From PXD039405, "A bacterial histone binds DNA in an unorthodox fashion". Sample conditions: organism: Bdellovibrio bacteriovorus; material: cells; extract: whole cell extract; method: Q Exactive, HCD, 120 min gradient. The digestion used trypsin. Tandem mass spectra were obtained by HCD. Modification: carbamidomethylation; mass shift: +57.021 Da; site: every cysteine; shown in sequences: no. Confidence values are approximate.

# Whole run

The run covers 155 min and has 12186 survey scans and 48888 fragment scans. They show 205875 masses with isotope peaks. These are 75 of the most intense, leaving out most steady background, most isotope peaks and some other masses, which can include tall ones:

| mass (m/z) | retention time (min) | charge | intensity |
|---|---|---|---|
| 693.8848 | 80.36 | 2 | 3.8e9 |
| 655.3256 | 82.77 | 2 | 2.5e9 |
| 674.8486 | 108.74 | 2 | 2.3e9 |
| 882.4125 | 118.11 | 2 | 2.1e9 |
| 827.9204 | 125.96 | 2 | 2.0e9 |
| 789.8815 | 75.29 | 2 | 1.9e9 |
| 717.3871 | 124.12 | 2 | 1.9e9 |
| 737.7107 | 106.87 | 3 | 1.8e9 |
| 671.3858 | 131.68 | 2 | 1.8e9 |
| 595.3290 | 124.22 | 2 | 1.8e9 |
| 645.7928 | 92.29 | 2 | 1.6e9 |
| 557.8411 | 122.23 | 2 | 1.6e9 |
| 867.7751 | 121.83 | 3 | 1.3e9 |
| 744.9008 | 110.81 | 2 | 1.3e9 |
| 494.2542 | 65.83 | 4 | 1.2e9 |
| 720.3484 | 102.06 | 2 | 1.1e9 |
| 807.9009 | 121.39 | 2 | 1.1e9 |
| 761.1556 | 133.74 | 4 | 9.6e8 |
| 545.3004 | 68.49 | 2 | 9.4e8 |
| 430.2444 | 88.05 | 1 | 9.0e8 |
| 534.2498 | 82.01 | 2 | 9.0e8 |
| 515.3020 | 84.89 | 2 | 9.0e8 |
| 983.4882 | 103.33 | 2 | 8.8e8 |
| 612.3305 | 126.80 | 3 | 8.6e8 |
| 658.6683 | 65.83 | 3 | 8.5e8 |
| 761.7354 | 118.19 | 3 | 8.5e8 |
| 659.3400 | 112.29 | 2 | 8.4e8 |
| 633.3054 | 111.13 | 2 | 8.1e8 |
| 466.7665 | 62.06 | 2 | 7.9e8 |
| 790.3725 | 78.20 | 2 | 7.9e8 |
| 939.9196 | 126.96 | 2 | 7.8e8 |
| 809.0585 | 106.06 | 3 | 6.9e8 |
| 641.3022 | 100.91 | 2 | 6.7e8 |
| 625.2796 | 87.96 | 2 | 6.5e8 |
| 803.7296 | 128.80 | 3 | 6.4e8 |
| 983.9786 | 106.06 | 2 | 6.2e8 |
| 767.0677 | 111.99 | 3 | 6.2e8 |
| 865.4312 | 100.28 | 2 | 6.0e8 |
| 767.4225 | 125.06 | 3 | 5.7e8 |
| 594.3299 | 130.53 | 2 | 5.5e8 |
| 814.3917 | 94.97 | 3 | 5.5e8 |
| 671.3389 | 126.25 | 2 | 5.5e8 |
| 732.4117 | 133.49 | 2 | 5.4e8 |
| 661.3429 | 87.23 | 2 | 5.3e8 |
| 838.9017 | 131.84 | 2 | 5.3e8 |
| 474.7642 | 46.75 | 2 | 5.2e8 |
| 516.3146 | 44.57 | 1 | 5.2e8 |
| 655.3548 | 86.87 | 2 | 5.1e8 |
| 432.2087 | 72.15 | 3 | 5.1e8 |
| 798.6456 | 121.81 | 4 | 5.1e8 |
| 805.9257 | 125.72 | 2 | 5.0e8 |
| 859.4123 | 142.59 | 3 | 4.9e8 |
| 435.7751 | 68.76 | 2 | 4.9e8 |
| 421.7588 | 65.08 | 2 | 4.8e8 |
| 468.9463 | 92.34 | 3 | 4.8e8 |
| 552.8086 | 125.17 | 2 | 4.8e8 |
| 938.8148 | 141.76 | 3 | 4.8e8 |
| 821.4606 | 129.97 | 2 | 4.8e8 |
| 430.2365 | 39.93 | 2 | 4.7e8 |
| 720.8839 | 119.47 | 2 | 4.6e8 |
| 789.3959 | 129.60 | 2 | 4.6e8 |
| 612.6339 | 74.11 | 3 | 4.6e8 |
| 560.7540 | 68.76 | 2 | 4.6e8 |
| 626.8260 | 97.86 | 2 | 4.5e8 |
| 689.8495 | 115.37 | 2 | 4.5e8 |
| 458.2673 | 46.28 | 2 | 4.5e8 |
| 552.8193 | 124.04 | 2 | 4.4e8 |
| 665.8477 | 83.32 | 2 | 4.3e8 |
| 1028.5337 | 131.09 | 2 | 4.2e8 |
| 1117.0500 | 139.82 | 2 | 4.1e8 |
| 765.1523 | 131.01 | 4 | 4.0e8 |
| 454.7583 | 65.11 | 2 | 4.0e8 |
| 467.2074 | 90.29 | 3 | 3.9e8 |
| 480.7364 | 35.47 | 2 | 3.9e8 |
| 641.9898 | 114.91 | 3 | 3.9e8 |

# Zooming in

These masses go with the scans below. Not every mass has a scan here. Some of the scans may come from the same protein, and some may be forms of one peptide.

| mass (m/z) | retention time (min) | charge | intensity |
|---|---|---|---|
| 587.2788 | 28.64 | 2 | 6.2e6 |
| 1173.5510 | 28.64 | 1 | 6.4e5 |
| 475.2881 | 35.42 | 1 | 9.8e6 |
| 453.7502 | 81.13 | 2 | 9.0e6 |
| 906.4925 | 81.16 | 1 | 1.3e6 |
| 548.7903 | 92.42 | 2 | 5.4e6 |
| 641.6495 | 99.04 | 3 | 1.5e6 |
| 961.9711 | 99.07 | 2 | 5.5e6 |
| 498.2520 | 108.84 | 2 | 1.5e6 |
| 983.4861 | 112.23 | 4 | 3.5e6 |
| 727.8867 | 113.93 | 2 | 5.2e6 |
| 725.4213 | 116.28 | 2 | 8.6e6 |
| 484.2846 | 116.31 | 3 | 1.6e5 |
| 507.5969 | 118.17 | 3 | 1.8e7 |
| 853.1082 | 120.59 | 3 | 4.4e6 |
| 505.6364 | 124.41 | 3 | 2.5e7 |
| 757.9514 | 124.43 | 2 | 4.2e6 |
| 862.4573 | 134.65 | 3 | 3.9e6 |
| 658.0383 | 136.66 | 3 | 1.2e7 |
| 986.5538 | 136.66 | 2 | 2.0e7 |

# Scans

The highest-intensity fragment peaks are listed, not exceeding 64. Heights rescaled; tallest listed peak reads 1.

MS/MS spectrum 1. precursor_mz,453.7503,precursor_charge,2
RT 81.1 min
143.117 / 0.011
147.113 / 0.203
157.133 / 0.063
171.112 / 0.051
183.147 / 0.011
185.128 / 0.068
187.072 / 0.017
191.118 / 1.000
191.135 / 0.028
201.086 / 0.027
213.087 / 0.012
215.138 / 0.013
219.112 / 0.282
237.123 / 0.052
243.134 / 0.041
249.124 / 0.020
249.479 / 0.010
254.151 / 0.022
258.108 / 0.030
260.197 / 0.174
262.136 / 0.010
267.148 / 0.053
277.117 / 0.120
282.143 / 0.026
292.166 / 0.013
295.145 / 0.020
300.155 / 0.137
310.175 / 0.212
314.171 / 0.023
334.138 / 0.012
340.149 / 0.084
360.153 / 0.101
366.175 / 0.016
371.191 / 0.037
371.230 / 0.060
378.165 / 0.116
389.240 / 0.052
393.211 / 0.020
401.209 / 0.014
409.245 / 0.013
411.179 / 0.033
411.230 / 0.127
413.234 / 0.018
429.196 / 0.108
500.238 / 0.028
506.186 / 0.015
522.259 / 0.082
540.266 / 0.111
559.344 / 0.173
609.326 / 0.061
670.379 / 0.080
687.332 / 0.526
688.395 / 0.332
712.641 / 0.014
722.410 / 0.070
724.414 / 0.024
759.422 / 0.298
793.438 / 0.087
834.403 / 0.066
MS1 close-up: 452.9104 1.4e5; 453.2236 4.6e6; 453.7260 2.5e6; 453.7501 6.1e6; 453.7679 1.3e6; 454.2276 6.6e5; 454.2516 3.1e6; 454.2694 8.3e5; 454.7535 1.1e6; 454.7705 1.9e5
Proposed peptide: FAEGLEIK [confident, 99%]
Protein: Orotate phosphoribosyltransferase (pyrE, Q6MP84)
Matched peaks: 143.12 -> int(GL-CO), 147.11 -> y1, 171.11 -> int(GL), 187.07 -> int(EG), 191.12 -> a2, 201.09 -> int(AE), 215.14 -> int(LE-CO), 219.11 -> b2, 243.13 -> int(LE), 258.11 -> int(AEG), 260.20 -> y2, 282.14 -> int(EGL-H2O), 300.16 -> int(EGL), 371.19 -> int(AEGL), 371.23 -> y3-H2O, 389.24 -> y3, 429.20 -> int(EGLE), 559.34 -> y5, 670.38 -> y6-H2O, 688.40 -> y6, 759.42 -> y7

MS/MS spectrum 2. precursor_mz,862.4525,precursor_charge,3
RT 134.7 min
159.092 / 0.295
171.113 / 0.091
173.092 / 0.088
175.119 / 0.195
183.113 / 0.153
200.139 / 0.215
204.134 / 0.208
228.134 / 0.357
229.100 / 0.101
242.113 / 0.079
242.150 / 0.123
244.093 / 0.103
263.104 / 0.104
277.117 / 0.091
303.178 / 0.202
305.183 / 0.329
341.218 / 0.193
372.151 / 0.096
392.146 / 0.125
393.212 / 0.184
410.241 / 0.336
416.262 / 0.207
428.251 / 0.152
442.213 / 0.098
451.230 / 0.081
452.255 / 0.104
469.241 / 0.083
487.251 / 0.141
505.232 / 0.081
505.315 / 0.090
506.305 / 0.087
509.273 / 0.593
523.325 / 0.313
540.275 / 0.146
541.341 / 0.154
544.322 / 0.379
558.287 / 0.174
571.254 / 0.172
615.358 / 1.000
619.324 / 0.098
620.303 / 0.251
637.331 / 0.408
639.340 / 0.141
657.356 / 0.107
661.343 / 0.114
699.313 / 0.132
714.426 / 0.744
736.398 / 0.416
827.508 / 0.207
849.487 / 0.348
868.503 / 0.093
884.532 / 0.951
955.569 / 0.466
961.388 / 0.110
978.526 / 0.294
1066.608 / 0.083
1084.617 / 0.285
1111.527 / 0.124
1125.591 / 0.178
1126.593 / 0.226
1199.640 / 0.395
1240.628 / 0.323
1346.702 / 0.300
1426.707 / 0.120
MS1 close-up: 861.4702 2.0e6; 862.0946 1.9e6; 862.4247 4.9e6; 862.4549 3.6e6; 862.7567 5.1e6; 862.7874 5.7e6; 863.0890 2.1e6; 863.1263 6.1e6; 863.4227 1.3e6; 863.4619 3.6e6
Proposed peptide: QVISLPMVNEQFDEAGLVAQLQR [confident, 98%]
Protein: TolR protein (tolR, Q6MPL3)
Matched peaks: 171.11 -> int(GL), 175.12 -> y1, 200.14 -> a2, 228.13 -> b2, 229.10 -> int(PM), 242.15 -> int(QL), 244.09 -> int(NE), 263.10 -> int(FD), 303.18 -> y2, 341.22 -> b3, 372.15 -> int(NEQ), 392.15 -> int(FDE), 410.24 -> b4-H2O, 416.26 -> y3, 428.25 -> b4, 442.21 -> int(PMVN), 523.33 -> b5-H2O, 544.32 -> y4, 571.25 -> int(PMVNE), 615.36 -> y5, 699.31 -> int(PMVNEQ), 714.43 -> y6, 827.51 -> y7, 868.50 -> b8, 884.53 -> y8, 955.57 -> y9, 1066.61 -> y10-H2O, 1084.62 -> y10, 1199.64 -> y11, 1346.70 -> y12

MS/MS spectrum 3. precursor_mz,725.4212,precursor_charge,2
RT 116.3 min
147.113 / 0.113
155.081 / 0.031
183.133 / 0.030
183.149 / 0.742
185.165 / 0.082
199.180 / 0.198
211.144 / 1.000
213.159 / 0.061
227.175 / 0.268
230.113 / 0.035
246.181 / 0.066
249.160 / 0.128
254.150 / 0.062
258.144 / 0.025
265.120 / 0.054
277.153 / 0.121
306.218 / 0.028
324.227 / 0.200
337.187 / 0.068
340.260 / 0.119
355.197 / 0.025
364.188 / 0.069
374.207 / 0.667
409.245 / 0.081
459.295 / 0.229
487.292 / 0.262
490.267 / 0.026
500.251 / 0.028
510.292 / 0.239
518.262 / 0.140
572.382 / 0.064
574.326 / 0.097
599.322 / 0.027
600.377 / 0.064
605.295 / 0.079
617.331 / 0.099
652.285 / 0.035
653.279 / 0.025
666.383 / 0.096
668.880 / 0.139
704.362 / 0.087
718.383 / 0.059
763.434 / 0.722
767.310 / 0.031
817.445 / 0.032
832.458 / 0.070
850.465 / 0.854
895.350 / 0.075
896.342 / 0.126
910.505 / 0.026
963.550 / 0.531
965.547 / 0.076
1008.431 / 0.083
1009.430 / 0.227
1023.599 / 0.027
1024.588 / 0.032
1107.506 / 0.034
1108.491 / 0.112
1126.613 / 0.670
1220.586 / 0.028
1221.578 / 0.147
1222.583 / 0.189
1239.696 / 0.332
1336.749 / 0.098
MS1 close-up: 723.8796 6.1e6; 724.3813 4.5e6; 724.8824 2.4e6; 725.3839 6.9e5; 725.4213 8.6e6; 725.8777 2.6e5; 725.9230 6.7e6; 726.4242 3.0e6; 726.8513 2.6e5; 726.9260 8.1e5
Proposed peptide: IPLYISPGVTYVK [confident, 99%]
Protein: Right handed beta helix domain-containing protein (Bd1141, Q6MNU3)
Matched peaks: 147.11 -> y1, 155.08 -> int(PG), 183.15 -> a2, 211.14 -> b2, 246.18 -> y2, 249.16 -> int(LY-CO), 254.15 -> int(PGV), 258.14 -> int(GVT), 265.12 -> int(TY), 277.15 -> int(LY), 306.22 -> b3-H2O, 324.23 -> b3, 355.20 -> int(ISPG), 364.19 -> int(YIS), 374.21 -> int(PLY), 409.25 -> y3, 459.30 -> a4, 487.29 -> b4, 510.29 -> y4, 518.26 -> int(PGVTY), 572.38 -> a5, 574.33 -> int(PLYIS), 600.38 -> b5, 617.33 -> int(PGVTYV), 666.38 -> y6, 668.88 -> y12^2+, 763.43 -> y7, 832.46 -> y8-H2O, 850.47 -> y8, 963.55 -> y9, 1126.61 -> y10, 1239.70 -> y11, 1336.75 -> y12
Further peaks fit a co-eluting peptide: IILVIEDDETMR, charge 2, m/z 723.88; its peaks: 227.18 -> b2, 340.26 -> b3, 895.35 -> y7, 1008.43 -> y8, 1220.59 -> y10

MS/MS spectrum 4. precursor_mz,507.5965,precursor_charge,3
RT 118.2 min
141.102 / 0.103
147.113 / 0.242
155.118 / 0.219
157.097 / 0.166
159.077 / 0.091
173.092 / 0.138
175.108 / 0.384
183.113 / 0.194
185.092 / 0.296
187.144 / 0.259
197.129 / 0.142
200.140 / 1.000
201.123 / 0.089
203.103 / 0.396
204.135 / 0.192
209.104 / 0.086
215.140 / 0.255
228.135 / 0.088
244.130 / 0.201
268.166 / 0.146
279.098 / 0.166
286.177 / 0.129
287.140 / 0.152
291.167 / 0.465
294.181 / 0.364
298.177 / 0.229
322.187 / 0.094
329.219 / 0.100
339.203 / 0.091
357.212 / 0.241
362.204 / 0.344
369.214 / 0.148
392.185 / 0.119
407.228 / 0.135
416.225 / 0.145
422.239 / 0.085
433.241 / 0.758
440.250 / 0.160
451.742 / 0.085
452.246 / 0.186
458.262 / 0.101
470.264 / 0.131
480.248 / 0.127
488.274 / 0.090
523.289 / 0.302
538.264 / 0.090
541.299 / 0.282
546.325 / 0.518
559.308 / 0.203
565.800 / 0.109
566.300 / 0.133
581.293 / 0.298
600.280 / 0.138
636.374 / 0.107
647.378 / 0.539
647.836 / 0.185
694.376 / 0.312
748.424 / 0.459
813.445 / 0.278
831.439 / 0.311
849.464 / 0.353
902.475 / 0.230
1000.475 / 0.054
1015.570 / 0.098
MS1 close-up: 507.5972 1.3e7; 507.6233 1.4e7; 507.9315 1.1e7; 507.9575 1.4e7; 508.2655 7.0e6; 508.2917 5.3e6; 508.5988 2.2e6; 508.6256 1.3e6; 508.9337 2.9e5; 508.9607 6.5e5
Proposed peptide: NIYDIAHLTGEFK [confident, 99%]
Protein: Orotate phosphoribosyltransferase (pyrE, Q6MP84)
Matched peaks: 147.11 -> y1, 200.14 -> a2, 228.14 -> b2, 294.18 -> y2, 322.19 -> int(IAH), 392.19 -> int(IYD), 416.23 -> y7^2+, 451.74 -> y8^2+, 480.25 -> y4, 565.80 -> y10^2+, 566.30 -> y10^2+ iso1, 581.29 -> y5, 694.38 -> y6, 831.44 -> y7, 902.48 -> y8, 1015.57 -> y9
Further peaks fit a co-eluting peptide: TTLTAAITTTLAASGK, charge 3, m/z 507.62; its peaks: 203.10 -> b2, 204.14 -> y2, 291.17 -> y3, 362.20 -> y4, 433.24 -> y5, 488.27 -> b5, 546.33 -> y6, 559.31 -> b6, 647.38 -> y7, 748.42 -> y8

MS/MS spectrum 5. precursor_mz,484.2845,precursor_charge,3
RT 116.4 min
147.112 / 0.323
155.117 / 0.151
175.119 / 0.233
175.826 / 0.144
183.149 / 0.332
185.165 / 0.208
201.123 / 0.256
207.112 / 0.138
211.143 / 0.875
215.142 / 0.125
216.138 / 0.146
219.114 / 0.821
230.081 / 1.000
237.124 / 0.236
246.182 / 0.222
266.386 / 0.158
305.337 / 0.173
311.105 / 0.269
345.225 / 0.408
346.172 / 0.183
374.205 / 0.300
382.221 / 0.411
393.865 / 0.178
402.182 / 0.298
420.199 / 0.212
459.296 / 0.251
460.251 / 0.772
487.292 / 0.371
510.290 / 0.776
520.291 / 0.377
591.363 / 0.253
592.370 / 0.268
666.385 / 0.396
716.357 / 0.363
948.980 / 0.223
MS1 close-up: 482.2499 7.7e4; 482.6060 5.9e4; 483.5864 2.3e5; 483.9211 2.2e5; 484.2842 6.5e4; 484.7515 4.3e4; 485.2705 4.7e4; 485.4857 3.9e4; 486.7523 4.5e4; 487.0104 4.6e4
Proposed peptide: IPLYISPGVTYVK via the M+1 peak [confident, 99%]
Protein: Right handed beta helix domain-containing protein (Bd1141, Q6MNU3)
Matched peaks: 147.11 -> y1, 183.15 -> a2, 211.14 -> b2, 246.18 -> y2, 374.21 -> int(PLY), 382.22 -> y7^2+, 459.30 -> a4, 487.29 -> b4, 510.29 -> y4, 666.39 -> y6

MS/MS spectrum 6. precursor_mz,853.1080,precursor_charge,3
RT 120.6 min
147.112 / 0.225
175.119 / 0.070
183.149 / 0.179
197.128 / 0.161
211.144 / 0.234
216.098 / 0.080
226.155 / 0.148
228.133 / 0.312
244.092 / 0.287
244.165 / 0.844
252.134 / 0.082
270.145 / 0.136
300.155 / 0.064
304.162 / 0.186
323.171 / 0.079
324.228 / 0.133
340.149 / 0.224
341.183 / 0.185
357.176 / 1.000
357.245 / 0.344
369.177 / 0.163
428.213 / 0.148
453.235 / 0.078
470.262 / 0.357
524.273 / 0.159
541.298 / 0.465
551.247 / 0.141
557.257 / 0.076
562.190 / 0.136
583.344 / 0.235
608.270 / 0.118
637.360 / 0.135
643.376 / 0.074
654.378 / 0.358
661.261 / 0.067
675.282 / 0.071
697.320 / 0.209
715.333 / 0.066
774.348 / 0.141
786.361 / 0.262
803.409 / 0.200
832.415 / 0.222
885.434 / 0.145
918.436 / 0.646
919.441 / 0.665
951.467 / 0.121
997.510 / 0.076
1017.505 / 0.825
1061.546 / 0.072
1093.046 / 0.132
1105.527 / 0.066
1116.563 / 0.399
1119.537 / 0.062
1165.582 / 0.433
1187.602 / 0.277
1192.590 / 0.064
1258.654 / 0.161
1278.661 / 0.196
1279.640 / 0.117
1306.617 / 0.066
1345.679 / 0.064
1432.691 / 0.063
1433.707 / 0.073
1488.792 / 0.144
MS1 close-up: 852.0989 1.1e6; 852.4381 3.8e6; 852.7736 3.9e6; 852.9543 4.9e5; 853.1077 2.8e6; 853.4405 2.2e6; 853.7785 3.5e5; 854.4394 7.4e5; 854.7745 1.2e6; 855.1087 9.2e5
Proposed peptide: INEILAPATAESSAAVVDCSAQLPK via the M+2 peak [confident, 99%]
Protein: Right handed beta helix domain-containing protein (Bd1141, Q6MNU3)
Matched peaks: 147.11 -> y1, 183.15 -> int(LP-CO), 211.14 -> int(LP), 216.10 -> int(NE-CO), 226.16 -> y2-H2O, 228.13 -> b2, 244.09 -> int(NE), 244.17 -> y2, 252.13 -> int(PAT-H2O), 270.15 -> int(PAT), 340.15 -> b3-NH3, 341.18 -> int(APAT), 357.18 -> b3, 357.25 -> y3, 453.24 -> b4-NH3, 470.26 -> b4, 557.26 -> int(PATAES), 583.34 -> b5, 637.36 -> b6-NH3, 643.38 -> y6, 654.38 -> b6, 803.41 -> y7, 918.44 -> y8, 919.44 -> y8 iso1, 951.47 -> y19^2+, 1017.51 -> y9, 1116.56 -> y10, 1187.60 -> y11, 1258.65 -> y12, 1279.64 -> b13-H2O, 1345.68 -> y13, 1432.69 -> y14, 1433.71 -> y14 iso1

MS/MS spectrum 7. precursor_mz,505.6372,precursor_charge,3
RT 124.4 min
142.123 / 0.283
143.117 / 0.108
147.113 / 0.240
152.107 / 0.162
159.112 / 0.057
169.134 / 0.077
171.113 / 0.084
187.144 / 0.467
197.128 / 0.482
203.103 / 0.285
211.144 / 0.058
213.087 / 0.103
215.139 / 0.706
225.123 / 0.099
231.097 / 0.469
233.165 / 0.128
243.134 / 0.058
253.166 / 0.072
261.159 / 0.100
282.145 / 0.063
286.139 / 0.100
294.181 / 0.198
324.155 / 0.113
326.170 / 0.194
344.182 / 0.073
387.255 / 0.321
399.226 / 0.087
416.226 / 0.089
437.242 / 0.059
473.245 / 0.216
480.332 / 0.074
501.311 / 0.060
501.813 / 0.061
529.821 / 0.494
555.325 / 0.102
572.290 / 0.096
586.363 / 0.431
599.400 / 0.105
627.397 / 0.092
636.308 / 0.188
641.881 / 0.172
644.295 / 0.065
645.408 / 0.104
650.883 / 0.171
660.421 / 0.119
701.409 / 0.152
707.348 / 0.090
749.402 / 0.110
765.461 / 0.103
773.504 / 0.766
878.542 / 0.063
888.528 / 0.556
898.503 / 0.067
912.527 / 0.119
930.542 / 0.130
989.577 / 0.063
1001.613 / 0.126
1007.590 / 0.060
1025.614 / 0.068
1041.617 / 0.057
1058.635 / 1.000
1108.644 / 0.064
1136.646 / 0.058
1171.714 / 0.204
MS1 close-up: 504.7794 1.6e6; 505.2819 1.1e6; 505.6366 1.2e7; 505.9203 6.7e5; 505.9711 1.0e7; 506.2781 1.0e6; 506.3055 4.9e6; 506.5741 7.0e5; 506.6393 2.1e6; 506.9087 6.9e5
Proposed peptide: LTEIGLDLRPLFK [confident, 99%]
Protein: Orotate phosphoribosyltransferase (pyrE, Q6MP84)
Matched peaks: 143.12 -> int(IG-CO), 147.11 -> y1, 171.11 -> int(IG), 187.14 -> a2, 197.13 -> b2-H2O, 203.10 -> int(TE-CO), 211.14 -> int(PL), 213.09 -> int(TE-H2O), 215.14 -> b2, 225.12 -> int(EI-H2O), 231.10 -> int(TE), 233.17 -> int(LF-CO), 243.13 -> int(EI), 261.16 -> int(LF), 286.14 -> int(GLD), 294.18 -> y2, 326.17 -> b3-H2O, 344.18 -> b3, 387.26 -> y6^2+, 399.23 -> int(IGLD), 480.33 -> int(LRPL), 501.31 -> y8^2+, 501.81 -> y8^2+ iso1, 529.82 -> y9^2+, 586.36 -> y10^2+, 641.88 -> y11-H2O^2+, 650.88 -> y11^2+, 660.42 -> y5, 701.41 -> y12^2+, 773.50 -> y6, 888.53 -> y7, 1001.61 -> y8, 1041.62 -> y9-NH3, 1058.64 -> y9, 1108.64 -> b10, 1171.71 -> y10

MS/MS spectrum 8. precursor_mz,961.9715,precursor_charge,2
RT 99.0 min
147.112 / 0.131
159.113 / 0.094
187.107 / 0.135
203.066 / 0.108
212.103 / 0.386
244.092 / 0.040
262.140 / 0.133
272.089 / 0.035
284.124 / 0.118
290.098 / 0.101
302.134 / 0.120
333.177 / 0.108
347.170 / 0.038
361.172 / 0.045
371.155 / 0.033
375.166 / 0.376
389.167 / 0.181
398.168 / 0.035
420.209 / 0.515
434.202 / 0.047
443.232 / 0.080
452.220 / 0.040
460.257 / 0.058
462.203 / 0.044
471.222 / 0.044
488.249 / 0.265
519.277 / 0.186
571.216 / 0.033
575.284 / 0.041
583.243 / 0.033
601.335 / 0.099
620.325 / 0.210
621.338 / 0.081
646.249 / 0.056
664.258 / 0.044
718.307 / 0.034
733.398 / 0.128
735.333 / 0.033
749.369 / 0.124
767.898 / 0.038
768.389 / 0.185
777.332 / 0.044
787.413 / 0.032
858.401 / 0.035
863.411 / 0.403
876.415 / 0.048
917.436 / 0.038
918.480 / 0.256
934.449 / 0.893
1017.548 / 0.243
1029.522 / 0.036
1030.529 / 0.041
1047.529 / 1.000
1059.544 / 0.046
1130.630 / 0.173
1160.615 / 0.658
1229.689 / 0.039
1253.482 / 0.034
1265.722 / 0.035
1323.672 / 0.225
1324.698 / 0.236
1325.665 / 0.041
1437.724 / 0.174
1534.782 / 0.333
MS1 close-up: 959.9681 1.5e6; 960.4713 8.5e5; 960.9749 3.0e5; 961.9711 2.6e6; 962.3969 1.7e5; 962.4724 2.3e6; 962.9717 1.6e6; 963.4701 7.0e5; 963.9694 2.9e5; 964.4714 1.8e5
Proposed peptide: VSDSPNYLLANETVSADK [confident, 99%]
Protein: Right handed beta helix domain-containing protein (Bd1141, Q6MNU3)
Matched peaks: 147.11 -> y1, 159.11 -> a2, 187.11 -> b2, 203.07 -> int(SD), 212.10 -> int(PN), 244.09 -> int(NE), 262.14 -> y2, 272.09 -> int(SDS-H2O), 284.12 -> b3-H2O, 290.10 -> int(SDS), 302.13 -> b3, 333.18 -> y3, 361.17 -> a4, 371.16 -> b4-H2O, 375.17 -> int(PNY), 389.17 -> b4, 420.21 -> y4, 488.25 -> int(PNYL), 519.28 -> y5, 601.34 -> int(PNYLL), 620.33 -> y6, 749.37 -> y7, 767.90 -> y14^2+, 858.40 -> b8-H2O, 863.41 -> y8, 876.42 -> b8, 934.45 -> y9, 1029.52 -> y10-H2O, 1030.53 -> y10-H2O iso1, 1047.53 -> y10, 1160.62 -> y11, 1323.67 -> y12, 1437.72 -> y13, 1534.78 -> y14

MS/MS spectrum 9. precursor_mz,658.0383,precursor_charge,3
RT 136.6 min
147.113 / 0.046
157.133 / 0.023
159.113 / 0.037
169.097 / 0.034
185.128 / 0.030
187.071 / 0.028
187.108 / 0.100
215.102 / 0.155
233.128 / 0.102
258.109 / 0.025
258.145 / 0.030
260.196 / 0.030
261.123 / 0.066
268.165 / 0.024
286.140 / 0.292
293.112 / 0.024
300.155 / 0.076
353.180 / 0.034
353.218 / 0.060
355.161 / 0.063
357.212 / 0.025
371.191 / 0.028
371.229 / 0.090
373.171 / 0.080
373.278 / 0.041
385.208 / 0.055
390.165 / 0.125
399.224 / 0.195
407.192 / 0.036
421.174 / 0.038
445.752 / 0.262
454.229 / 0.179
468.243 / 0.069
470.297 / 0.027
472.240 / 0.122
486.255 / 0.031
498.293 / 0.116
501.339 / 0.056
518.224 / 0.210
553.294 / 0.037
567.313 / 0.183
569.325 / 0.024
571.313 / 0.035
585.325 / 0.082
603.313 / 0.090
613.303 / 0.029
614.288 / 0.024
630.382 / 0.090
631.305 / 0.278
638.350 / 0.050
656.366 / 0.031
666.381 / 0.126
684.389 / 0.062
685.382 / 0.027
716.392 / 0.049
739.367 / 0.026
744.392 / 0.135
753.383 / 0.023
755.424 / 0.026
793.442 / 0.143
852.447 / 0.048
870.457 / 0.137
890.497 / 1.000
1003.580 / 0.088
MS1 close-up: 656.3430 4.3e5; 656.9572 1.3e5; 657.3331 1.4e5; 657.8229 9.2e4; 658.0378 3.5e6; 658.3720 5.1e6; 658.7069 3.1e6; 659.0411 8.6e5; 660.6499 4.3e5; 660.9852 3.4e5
Proposed peptide: VDAIVSVADVIPYEQLIK [confident, 99%]
Protein: TolR protein (tolR, Q6MPL3)
Matched peaks: 147.11 -> y1, 157.13 -> int(AI-CO), 185.13 -> int(AI), 187.07 -> int(DA), 187.11 -> a2, 215.10 -> b2, 233.13 -> int(PY-CO), 258.11 -> int(EQ), 258.15 -> a3, 260.20 -> y2, 261.12 -> int(PY), 286.14 -> b3, 293.11 -> int(YE), 300.16 -> int(DAI), 353.18 -> int(EQL-H2O), 357.21 -> int(VSVA), 371.19 -> int(EQL), 371.23 -> a4, 373.17 -> int(SVAD), 373.28 -> y3, 385.21 -> int(VADV), 390.17 -> int(PYE), 399.22 -> b4, 421.17 -> int(YEQ), 445.75 -> y7^2+, 470.30 -> a5, 498.29 -> b5, 501.34 -> y4, 518.22 -> int(PYEQ), 567.31 -> b6-H2O, 585.33 -> b6, 630.38 -> y5, 631.31 -> int(PYEQL), 666.38 -> b7-H2O, 684.39 -> b7, 744.39 -> int(PYEQLI), 755.42 -> b8, 793.44 -> y6, 852.45 -> b9-H2O, 870.46 -> b9, 890.50 -> y7, 1003.58 -> y8

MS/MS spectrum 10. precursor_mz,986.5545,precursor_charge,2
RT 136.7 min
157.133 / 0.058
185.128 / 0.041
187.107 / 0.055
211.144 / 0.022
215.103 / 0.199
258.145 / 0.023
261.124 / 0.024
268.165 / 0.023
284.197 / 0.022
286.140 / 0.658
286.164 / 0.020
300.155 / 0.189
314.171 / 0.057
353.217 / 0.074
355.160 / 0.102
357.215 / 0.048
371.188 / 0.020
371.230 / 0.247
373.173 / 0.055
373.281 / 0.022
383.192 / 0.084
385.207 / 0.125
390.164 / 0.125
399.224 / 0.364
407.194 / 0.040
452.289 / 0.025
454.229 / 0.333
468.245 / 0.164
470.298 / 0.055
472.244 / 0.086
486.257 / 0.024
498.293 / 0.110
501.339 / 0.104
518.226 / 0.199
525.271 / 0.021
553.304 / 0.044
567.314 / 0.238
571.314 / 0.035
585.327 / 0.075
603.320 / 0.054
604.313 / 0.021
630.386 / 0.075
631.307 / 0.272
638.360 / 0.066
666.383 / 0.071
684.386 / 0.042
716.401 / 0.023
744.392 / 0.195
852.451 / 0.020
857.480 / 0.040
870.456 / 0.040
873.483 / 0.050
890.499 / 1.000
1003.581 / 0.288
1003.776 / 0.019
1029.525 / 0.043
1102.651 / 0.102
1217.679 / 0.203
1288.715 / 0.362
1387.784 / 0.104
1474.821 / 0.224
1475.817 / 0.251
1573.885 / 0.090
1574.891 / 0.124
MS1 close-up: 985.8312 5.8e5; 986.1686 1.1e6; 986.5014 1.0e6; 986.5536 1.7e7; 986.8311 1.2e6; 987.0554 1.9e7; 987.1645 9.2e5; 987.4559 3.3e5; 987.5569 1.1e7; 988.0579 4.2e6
The same neutral mass as scan 9, at another charge and at about the same time. The peaks in common include that scan's b5, b6, b9, y3, y4, y5, y7 and y8.
Proposed peptide: VDAIVSVADVIPYEQLIK [confident, 99%]
Protein: TolR protein (tolR, Q6MPL3)
Matched peaks: 157.13 -> int(AI-CO), 185.13 -> int(AI), 187.11 -> a2, 211.14 -> int(IP), 215.10 -> b2, 258.15 -> a3, 261.12 -> int(PY), 284.20 -> int(AIV), 286.14 -> b3, 300.16 -> int(DAI), 357.22 -> int(VSVA), 371.23 -> a4, 373.17 -> int(SVAD), 373.28 -> y3, 385.21 -> int(VADV), 390.16 -> int(PYE), 399.22 -> b4, 470.30 -> a5, 498.29 -> b5, 501.34 -> y4, 518.23 -> int(PYEQ), 567.31 -> b6-H2O, 585.33 -> b6, 630.39 -> y5, 631.31 -> int(PYEQL), 666.38 -> b7-H2O, 744.39 -> int(PYEQLI), 852.45 -> b9-H2O, 870.46 -> b9, 890.50 -> y7, 1003.58 -> y8, 1102.65 -> y9, 1217.68 -> y10, 1288.72 -> y11, 1387.78 -> y12, 1474.82 -> y13, 1475.82 -> y13 iso1, 1573.89 -> y14, 1574.89 -> y14 iso1

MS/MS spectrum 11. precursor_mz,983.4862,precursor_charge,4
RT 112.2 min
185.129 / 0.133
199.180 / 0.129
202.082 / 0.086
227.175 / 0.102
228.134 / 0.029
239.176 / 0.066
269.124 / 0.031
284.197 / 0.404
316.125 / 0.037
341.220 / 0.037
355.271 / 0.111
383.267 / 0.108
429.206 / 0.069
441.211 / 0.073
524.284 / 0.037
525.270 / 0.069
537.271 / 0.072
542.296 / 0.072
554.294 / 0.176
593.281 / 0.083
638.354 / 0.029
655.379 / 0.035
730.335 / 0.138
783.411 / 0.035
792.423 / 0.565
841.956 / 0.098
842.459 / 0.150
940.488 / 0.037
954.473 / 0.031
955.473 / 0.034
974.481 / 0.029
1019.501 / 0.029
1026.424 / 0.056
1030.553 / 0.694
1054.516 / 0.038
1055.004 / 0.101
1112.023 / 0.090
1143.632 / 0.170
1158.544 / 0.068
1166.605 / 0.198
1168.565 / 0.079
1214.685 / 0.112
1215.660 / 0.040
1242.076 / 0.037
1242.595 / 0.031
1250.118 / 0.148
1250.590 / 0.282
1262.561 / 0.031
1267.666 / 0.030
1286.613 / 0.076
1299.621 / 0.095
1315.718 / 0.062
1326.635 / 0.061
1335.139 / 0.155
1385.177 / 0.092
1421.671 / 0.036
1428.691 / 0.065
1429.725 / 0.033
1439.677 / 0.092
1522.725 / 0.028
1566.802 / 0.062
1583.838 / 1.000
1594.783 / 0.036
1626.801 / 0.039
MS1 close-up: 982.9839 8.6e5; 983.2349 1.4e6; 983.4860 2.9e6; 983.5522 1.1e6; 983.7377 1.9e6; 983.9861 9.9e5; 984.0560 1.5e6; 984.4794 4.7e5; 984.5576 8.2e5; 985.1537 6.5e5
Proposed peptide: LINSNISGSSTSVAVYLDAESGHNLIQNNSIHTDTEK via the M+2 peak [fairly confident, 90%]
Protein: Right handed beta helix domain-containing protein (Bd1141, Q6MNU3)
Matched peaks: 199.18 -> a2, 227.18 -> b2, 316.13 -> int(NSN), 341.22 -> b3, 524.28 -> b5-H2O, 525.27 -> b5-NH3, 542.30 -> b5, 593.28 -> y5, 638.35 -> b6-NH3, 655.38 -> b6, 730.34 -> y6, 954.47 -> y17^2+, 955.47 -> b10-H2O, 1054.52 -> y19^2+, 1112.02 -> y20^2+, 1158.54 -> y10, 1168.57 -> y21^2+, 1286.61 -> y11, 1299.62 -> y23^2+, 1326.64 -> y24-NH3^2+, 1335.14 -> y24^2+, 1626.80 -> y14

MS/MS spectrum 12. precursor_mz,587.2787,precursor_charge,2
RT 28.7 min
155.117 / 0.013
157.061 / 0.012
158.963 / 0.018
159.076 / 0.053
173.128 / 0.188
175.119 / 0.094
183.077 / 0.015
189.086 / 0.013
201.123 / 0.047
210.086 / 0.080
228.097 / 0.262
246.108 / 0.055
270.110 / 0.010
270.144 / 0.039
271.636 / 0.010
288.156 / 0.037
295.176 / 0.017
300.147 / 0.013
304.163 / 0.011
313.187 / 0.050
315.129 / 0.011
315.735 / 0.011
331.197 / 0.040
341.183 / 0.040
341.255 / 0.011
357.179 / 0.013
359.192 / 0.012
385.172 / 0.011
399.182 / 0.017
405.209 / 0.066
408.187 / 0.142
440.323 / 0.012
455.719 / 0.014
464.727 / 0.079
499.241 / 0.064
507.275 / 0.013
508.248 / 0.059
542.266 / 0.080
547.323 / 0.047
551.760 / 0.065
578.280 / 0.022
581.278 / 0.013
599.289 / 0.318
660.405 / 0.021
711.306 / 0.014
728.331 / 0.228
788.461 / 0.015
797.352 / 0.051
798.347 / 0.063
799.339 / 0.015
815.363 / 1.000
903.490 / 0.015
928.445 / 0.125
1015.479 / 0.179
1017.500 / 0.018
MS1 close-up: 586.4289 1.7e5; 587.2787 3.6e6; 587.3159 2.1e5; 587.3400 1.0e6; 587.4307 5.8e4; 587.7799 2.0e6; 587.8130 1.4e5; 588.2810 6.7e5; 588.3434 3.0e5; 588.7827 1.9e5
Proposed peptide: ASSISEGHTER [confident, 99%]
Protein: Right handed beta helix domain-containing protein (Bd1141, Q6MNU3)
Matched peaks: 159.08 -> b2, 173.13 -> int(SI-CO), 175.12 -> y1, 201.12 -> int(SI), 228.10 -> b3-H2O, 246.11 -> b3, 270.14 -> int(SSI-H2O), 288.16 -> int(SSI), 300.15 -> y5^2+, 304.16 -> y2, 331.20 -> a4, 341.18 -> b4-H2O, 359.19 -> b4, 399.18 -> y7-H2O^2+, 405.21 -> y3, 408.19 -> y7^2+, 455.72 -> y8-H2O^2+, 464.73 -> y8^2+, 499.24 -> y9-H2O^2+, 508.25 -> y9^2+, 542.27 -> y4, 551.76 -> y10^2+, 581.28 -> y5-H2O, 599.29 -> y5, 711.31 -> y6-NH3, 728.33 -> y6, 797.35 -> y7-H2O, 815.36 -> y7, 928.45 -> y8, 1015.48 -> y9

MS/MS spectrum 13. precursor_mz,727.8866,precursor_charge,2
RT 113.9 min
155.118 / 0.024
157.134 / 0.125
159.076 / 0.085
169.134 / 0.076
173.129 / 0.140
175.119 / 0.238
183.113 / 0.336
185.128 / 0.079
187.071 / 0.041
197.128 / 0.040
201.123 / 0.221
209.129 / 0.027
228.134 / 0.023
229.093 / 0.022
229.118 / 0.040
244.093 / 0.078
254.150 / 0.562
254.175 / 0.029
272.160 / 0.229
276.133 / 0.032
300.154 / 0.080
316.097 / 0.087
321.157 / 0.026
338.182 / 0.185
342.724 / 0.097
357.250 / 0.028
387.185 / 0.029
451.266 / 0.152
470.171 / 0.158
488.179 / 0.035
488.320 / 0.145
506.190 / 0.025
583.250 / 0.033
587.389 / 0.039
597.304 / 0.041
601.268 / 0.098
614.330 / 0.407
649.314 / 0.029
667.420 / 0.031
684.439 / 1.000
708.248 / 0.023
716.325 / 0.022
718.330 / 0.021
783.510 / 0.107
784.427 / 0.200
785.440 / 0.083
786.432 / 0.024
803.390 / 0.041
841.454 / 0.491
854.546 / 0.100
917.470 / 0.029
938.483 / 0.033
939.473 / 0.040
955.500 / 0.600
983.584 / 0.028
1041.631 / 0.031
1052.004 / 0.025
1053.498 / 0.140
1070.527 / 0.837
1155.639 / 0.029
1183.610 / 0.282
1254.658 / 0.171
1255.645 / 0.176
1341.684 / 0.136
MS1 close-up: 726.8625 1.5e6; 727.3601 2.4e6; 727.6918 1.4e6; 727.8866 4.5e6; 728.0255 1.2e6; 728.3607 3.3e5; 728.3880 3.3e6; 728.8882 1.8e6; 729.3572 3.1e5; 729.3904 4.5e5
Proposed peptide: LSALDNGGIYLYR [confident, 99%]
Protein: Right handed beta helix domain-containing protein (Bd1141, Q6MNU3)
Matched peaks: 157.13 -> int(AL-CO), 159.08 -> int(SA), 173.13 -> a2, 175.12 -> y1, 183.11 -> b2-H2O, 185.13 -> int(AL), 201.12 -> b2, 228.13 -> int(GGI), 229.09 -> int(NGG), 229.12 -> int(LD), 254.15 -> b3-H2O, 272.16 -> b3, 300.15 -> int(ALD), 321.16 -> y2-NH3, 338.18 -> y2, 387.19 -> int(SALD), 451.27 -> y3, 597.30 -> y4-NH3, 614.33 -> y4, 955.50 -> y8, 1053.50 -> y9-NH3, 1070.53 -> y9, 1183.61 -> y10, 1254.66 -> y11, 1341.68 -> y12

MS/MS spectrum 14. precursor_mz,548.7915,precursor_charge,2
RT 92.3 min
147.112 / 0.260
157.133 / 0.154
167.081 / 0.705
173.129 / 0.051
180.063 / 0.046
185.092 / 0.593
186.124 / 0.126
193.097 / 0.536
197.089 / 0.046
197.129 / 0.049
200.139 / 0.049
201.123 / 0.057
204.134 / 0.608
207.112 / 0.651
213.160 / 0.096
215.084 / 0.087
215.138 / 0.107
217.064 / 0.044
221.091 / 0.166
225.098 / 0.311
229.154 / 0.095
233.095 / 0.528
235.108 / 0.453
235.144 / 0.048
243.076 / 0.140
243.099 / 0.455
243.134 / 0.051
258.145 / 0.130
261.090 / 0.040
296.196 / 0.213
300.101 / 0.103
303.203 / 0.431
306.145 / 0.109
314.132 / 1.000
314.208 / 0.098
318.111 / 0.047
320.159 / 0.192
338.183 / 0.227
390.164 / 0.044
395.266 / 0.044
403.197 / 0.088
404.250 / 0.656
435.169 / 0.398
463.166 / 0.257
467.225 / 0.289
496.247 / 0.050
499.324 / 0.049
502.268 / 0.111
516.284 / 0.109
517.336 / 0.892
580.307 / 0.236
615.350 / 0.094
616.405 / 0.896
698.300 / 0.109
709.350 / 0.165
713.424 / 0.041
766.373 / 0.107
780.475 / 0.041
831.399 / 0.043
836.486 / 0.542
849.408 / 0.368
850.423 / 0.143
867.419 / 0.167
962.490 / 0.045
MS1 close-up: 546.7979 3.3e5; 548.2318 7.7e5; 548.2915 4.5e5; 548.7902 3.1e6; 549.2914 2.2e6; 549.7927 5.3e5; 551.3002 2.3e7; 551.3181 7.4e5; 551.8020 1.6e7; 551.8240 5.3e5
Proposed peptide: EMGYVLTVGK [confident, 99%]
Protein: TolR protein (tolR, Q6MPL3)
Matched peaks: 147.11 -> y1, 186.12 -> y2-H2O, 204.13 -> y2, 233.10 -> a2, 258.15 -> int(TVG), 261.09 -> b2, 296.20 -> int(VLT-H2O), 300.10 -> b3-H2O, 303.20 -> y3, 314.21 -> int(VLT), 318.11 -> b3, 320.16 -> int(GYV), 404.25 -> y4, 463.17 -> b4-H2O, 499.32 -> y5-H2O, 517.34 -> y5, 616.41 -> y6, 836.49 -> y8

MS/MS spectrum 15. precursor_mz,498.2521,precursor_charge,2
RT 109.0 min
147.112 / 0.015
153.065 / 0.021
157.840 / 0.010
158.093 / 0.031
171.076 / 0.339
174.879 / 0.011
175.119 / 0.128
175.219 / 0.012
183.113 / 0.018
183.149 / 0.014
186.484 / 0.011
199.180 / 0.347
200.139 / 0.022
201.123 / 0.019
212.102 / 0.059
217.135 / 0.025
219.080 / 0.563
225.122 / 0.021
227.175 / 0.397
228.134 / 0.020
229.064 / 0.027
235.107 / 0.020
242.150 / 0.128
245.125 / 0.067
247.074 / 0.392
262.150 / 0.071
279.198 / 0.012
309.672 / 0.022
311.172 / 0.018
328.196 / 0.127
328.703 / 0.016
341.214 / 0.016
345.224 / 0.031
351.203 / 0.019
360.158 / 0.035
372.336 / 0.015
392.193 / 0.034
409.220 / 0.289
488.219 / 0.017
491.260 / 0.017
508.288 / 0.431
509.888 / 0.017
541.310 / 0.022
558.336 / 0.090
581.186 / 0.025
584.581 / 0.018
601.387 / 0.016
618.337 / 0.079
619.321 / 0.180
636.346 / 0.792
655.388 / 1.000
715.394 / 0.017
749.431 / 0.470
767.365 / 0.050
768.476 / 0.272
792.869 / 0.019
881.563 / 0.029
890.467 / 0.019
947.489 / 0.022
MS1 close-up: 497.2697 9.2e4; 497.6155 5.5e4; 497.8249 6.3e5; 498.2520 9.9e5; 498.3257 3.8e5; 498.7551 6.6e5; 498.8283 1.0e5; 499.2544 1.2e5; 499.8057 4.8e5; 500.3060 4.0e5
Proposed peptide: DMIQVFSR [confident, 99%]
Protein: Right handed beta helix domain-containing protein (Bd1141, Q6MNU3)
Matched peaks: 158.09 -> y1-NH3, 175.12 -> y1, 200.14 -> int(QV-CO), 219.08 -> a2, 228.13 -> int(QV), 229.06 -> b2-H2O, 235.11 -> int(FS), 242.15 -> int(IQ), 245.13 -> y2-NH3, 247.07 -> b2, 262.15 -> y2, 309.67 -> y5-H2O^2+, 360.16 -> b3, 392.19 -> y3-NH3, 409.22 -> y3, 488.22 -> b4, 491.26 -> y4-NH3, 508.29 -> y4, 618.34 -> y5-H2O, 619.32 -> y5-NH3, 636.35 -> y5, 749.43 -> y6
Further peaks fit a co-eluting peptide: ILIPNVGLR, charge 2, m/z 497.82; its peaks: 227.18 -> b2, 345.22 -> y3, 558.34 -> y5, 655.39 -> y6, 768.48 -> y7, 881.56 -> y8

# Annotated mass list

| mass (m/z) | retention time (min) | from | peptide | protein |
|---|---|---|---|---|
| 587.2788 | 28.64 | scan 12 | ASSISEGHTER | Right handed beta helix domain-containing protein (Q6MNU3) |
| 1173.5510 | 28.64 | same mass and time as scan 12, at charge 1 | ASSISEGHTER | Right handed beta helix domain-containing protein (Q6MNU3) |
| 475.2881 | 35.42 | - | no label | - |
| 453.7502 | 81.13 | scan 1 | FAEGLEIK | pyrE |
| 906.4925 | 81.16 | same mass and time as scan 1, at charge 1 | FAEGLEIK | pyrE |
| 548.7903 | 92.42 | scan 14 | EMGYVLTVGK | tolR |
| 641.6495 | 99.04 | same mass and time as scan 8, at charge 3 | VSDSPNYLLANETVSADK | Right handed beta helix domain-containing protein (Q6MNU3) |
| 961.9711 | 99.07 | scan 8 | VSDSPNYLLANETVSADK | Right handed beta helix domain-containing protein (Q6MNU3) |
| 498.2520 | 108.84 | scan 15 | DMIQVFSR | Right handed beta helix domain-containing protein (Q6MNU3) |
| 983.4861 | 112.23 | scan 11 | LINSNISGSSTSVAVYLDAESGHNLIQNNSIHTDTEK via the M+2 peak | Right handed beta helix domain-containing protein (Q6MNU3) |
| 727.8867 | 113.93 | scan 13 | LSALDNGGIYLYR | Right handed beta helix domain-containing protein (Q6MNU3) |
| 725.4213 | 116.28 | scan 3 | IPLYISPGVTYVK | Right handed beta helix domain-containing protein (Q6MNU3) |
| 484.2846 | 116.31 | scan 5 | IPLYISPGVTYVK via the M+1 peak | Right handed beta helix domain-containing protein (Q6MNU3) |
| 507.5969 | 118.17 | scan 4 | NIYDIAHLTGEFK | pyrE |
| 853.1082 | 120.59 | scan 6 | INEILAPATAESSAAVVDCSAQLPK via the M+2 peak | Right handed beta helix domain-containing protein (Q6MNU3) |
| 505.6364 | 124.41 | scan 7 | LTEIGLDLRPLFK | pyrE |
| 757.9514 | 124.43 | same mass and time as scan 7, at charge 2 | LTEIGLDLRPLFK | pyrE |
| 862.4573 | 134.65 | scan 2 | QVISLPMVNEQFDEAGLVAQLQR | tolR |
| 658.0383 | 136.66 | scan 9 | VDAIVSVADVIPYEQLIK | tolR |
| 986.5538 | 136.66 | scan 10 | VDAIVSVADVIPYEQLIK | tolR |

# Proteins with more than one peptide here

- Scans 1, 4 and 7: 3 peptides of Orotate phosphoribosyltransferase (pyrE, Q6MP84). These scans cover residues 17-29, 107-114 and 163-175 of its 179 residues.
- Scans 2, 9, 10 and 14: 3 peptides of TolR protein (tolR, Q6MPL3). These scans cover residues 79-111 and 120-137 of its 158 residues.
- Scans 3, 5, 6, 8, 11, 12, 13 and 15: 7 peptides of Right handed beta helix domain-containing protein (Bd1141, Q6MNU3). These scans cover residues 47-71, 108-115, 158-168, 190-239, 258-270 and 356-373 of its 546 residues.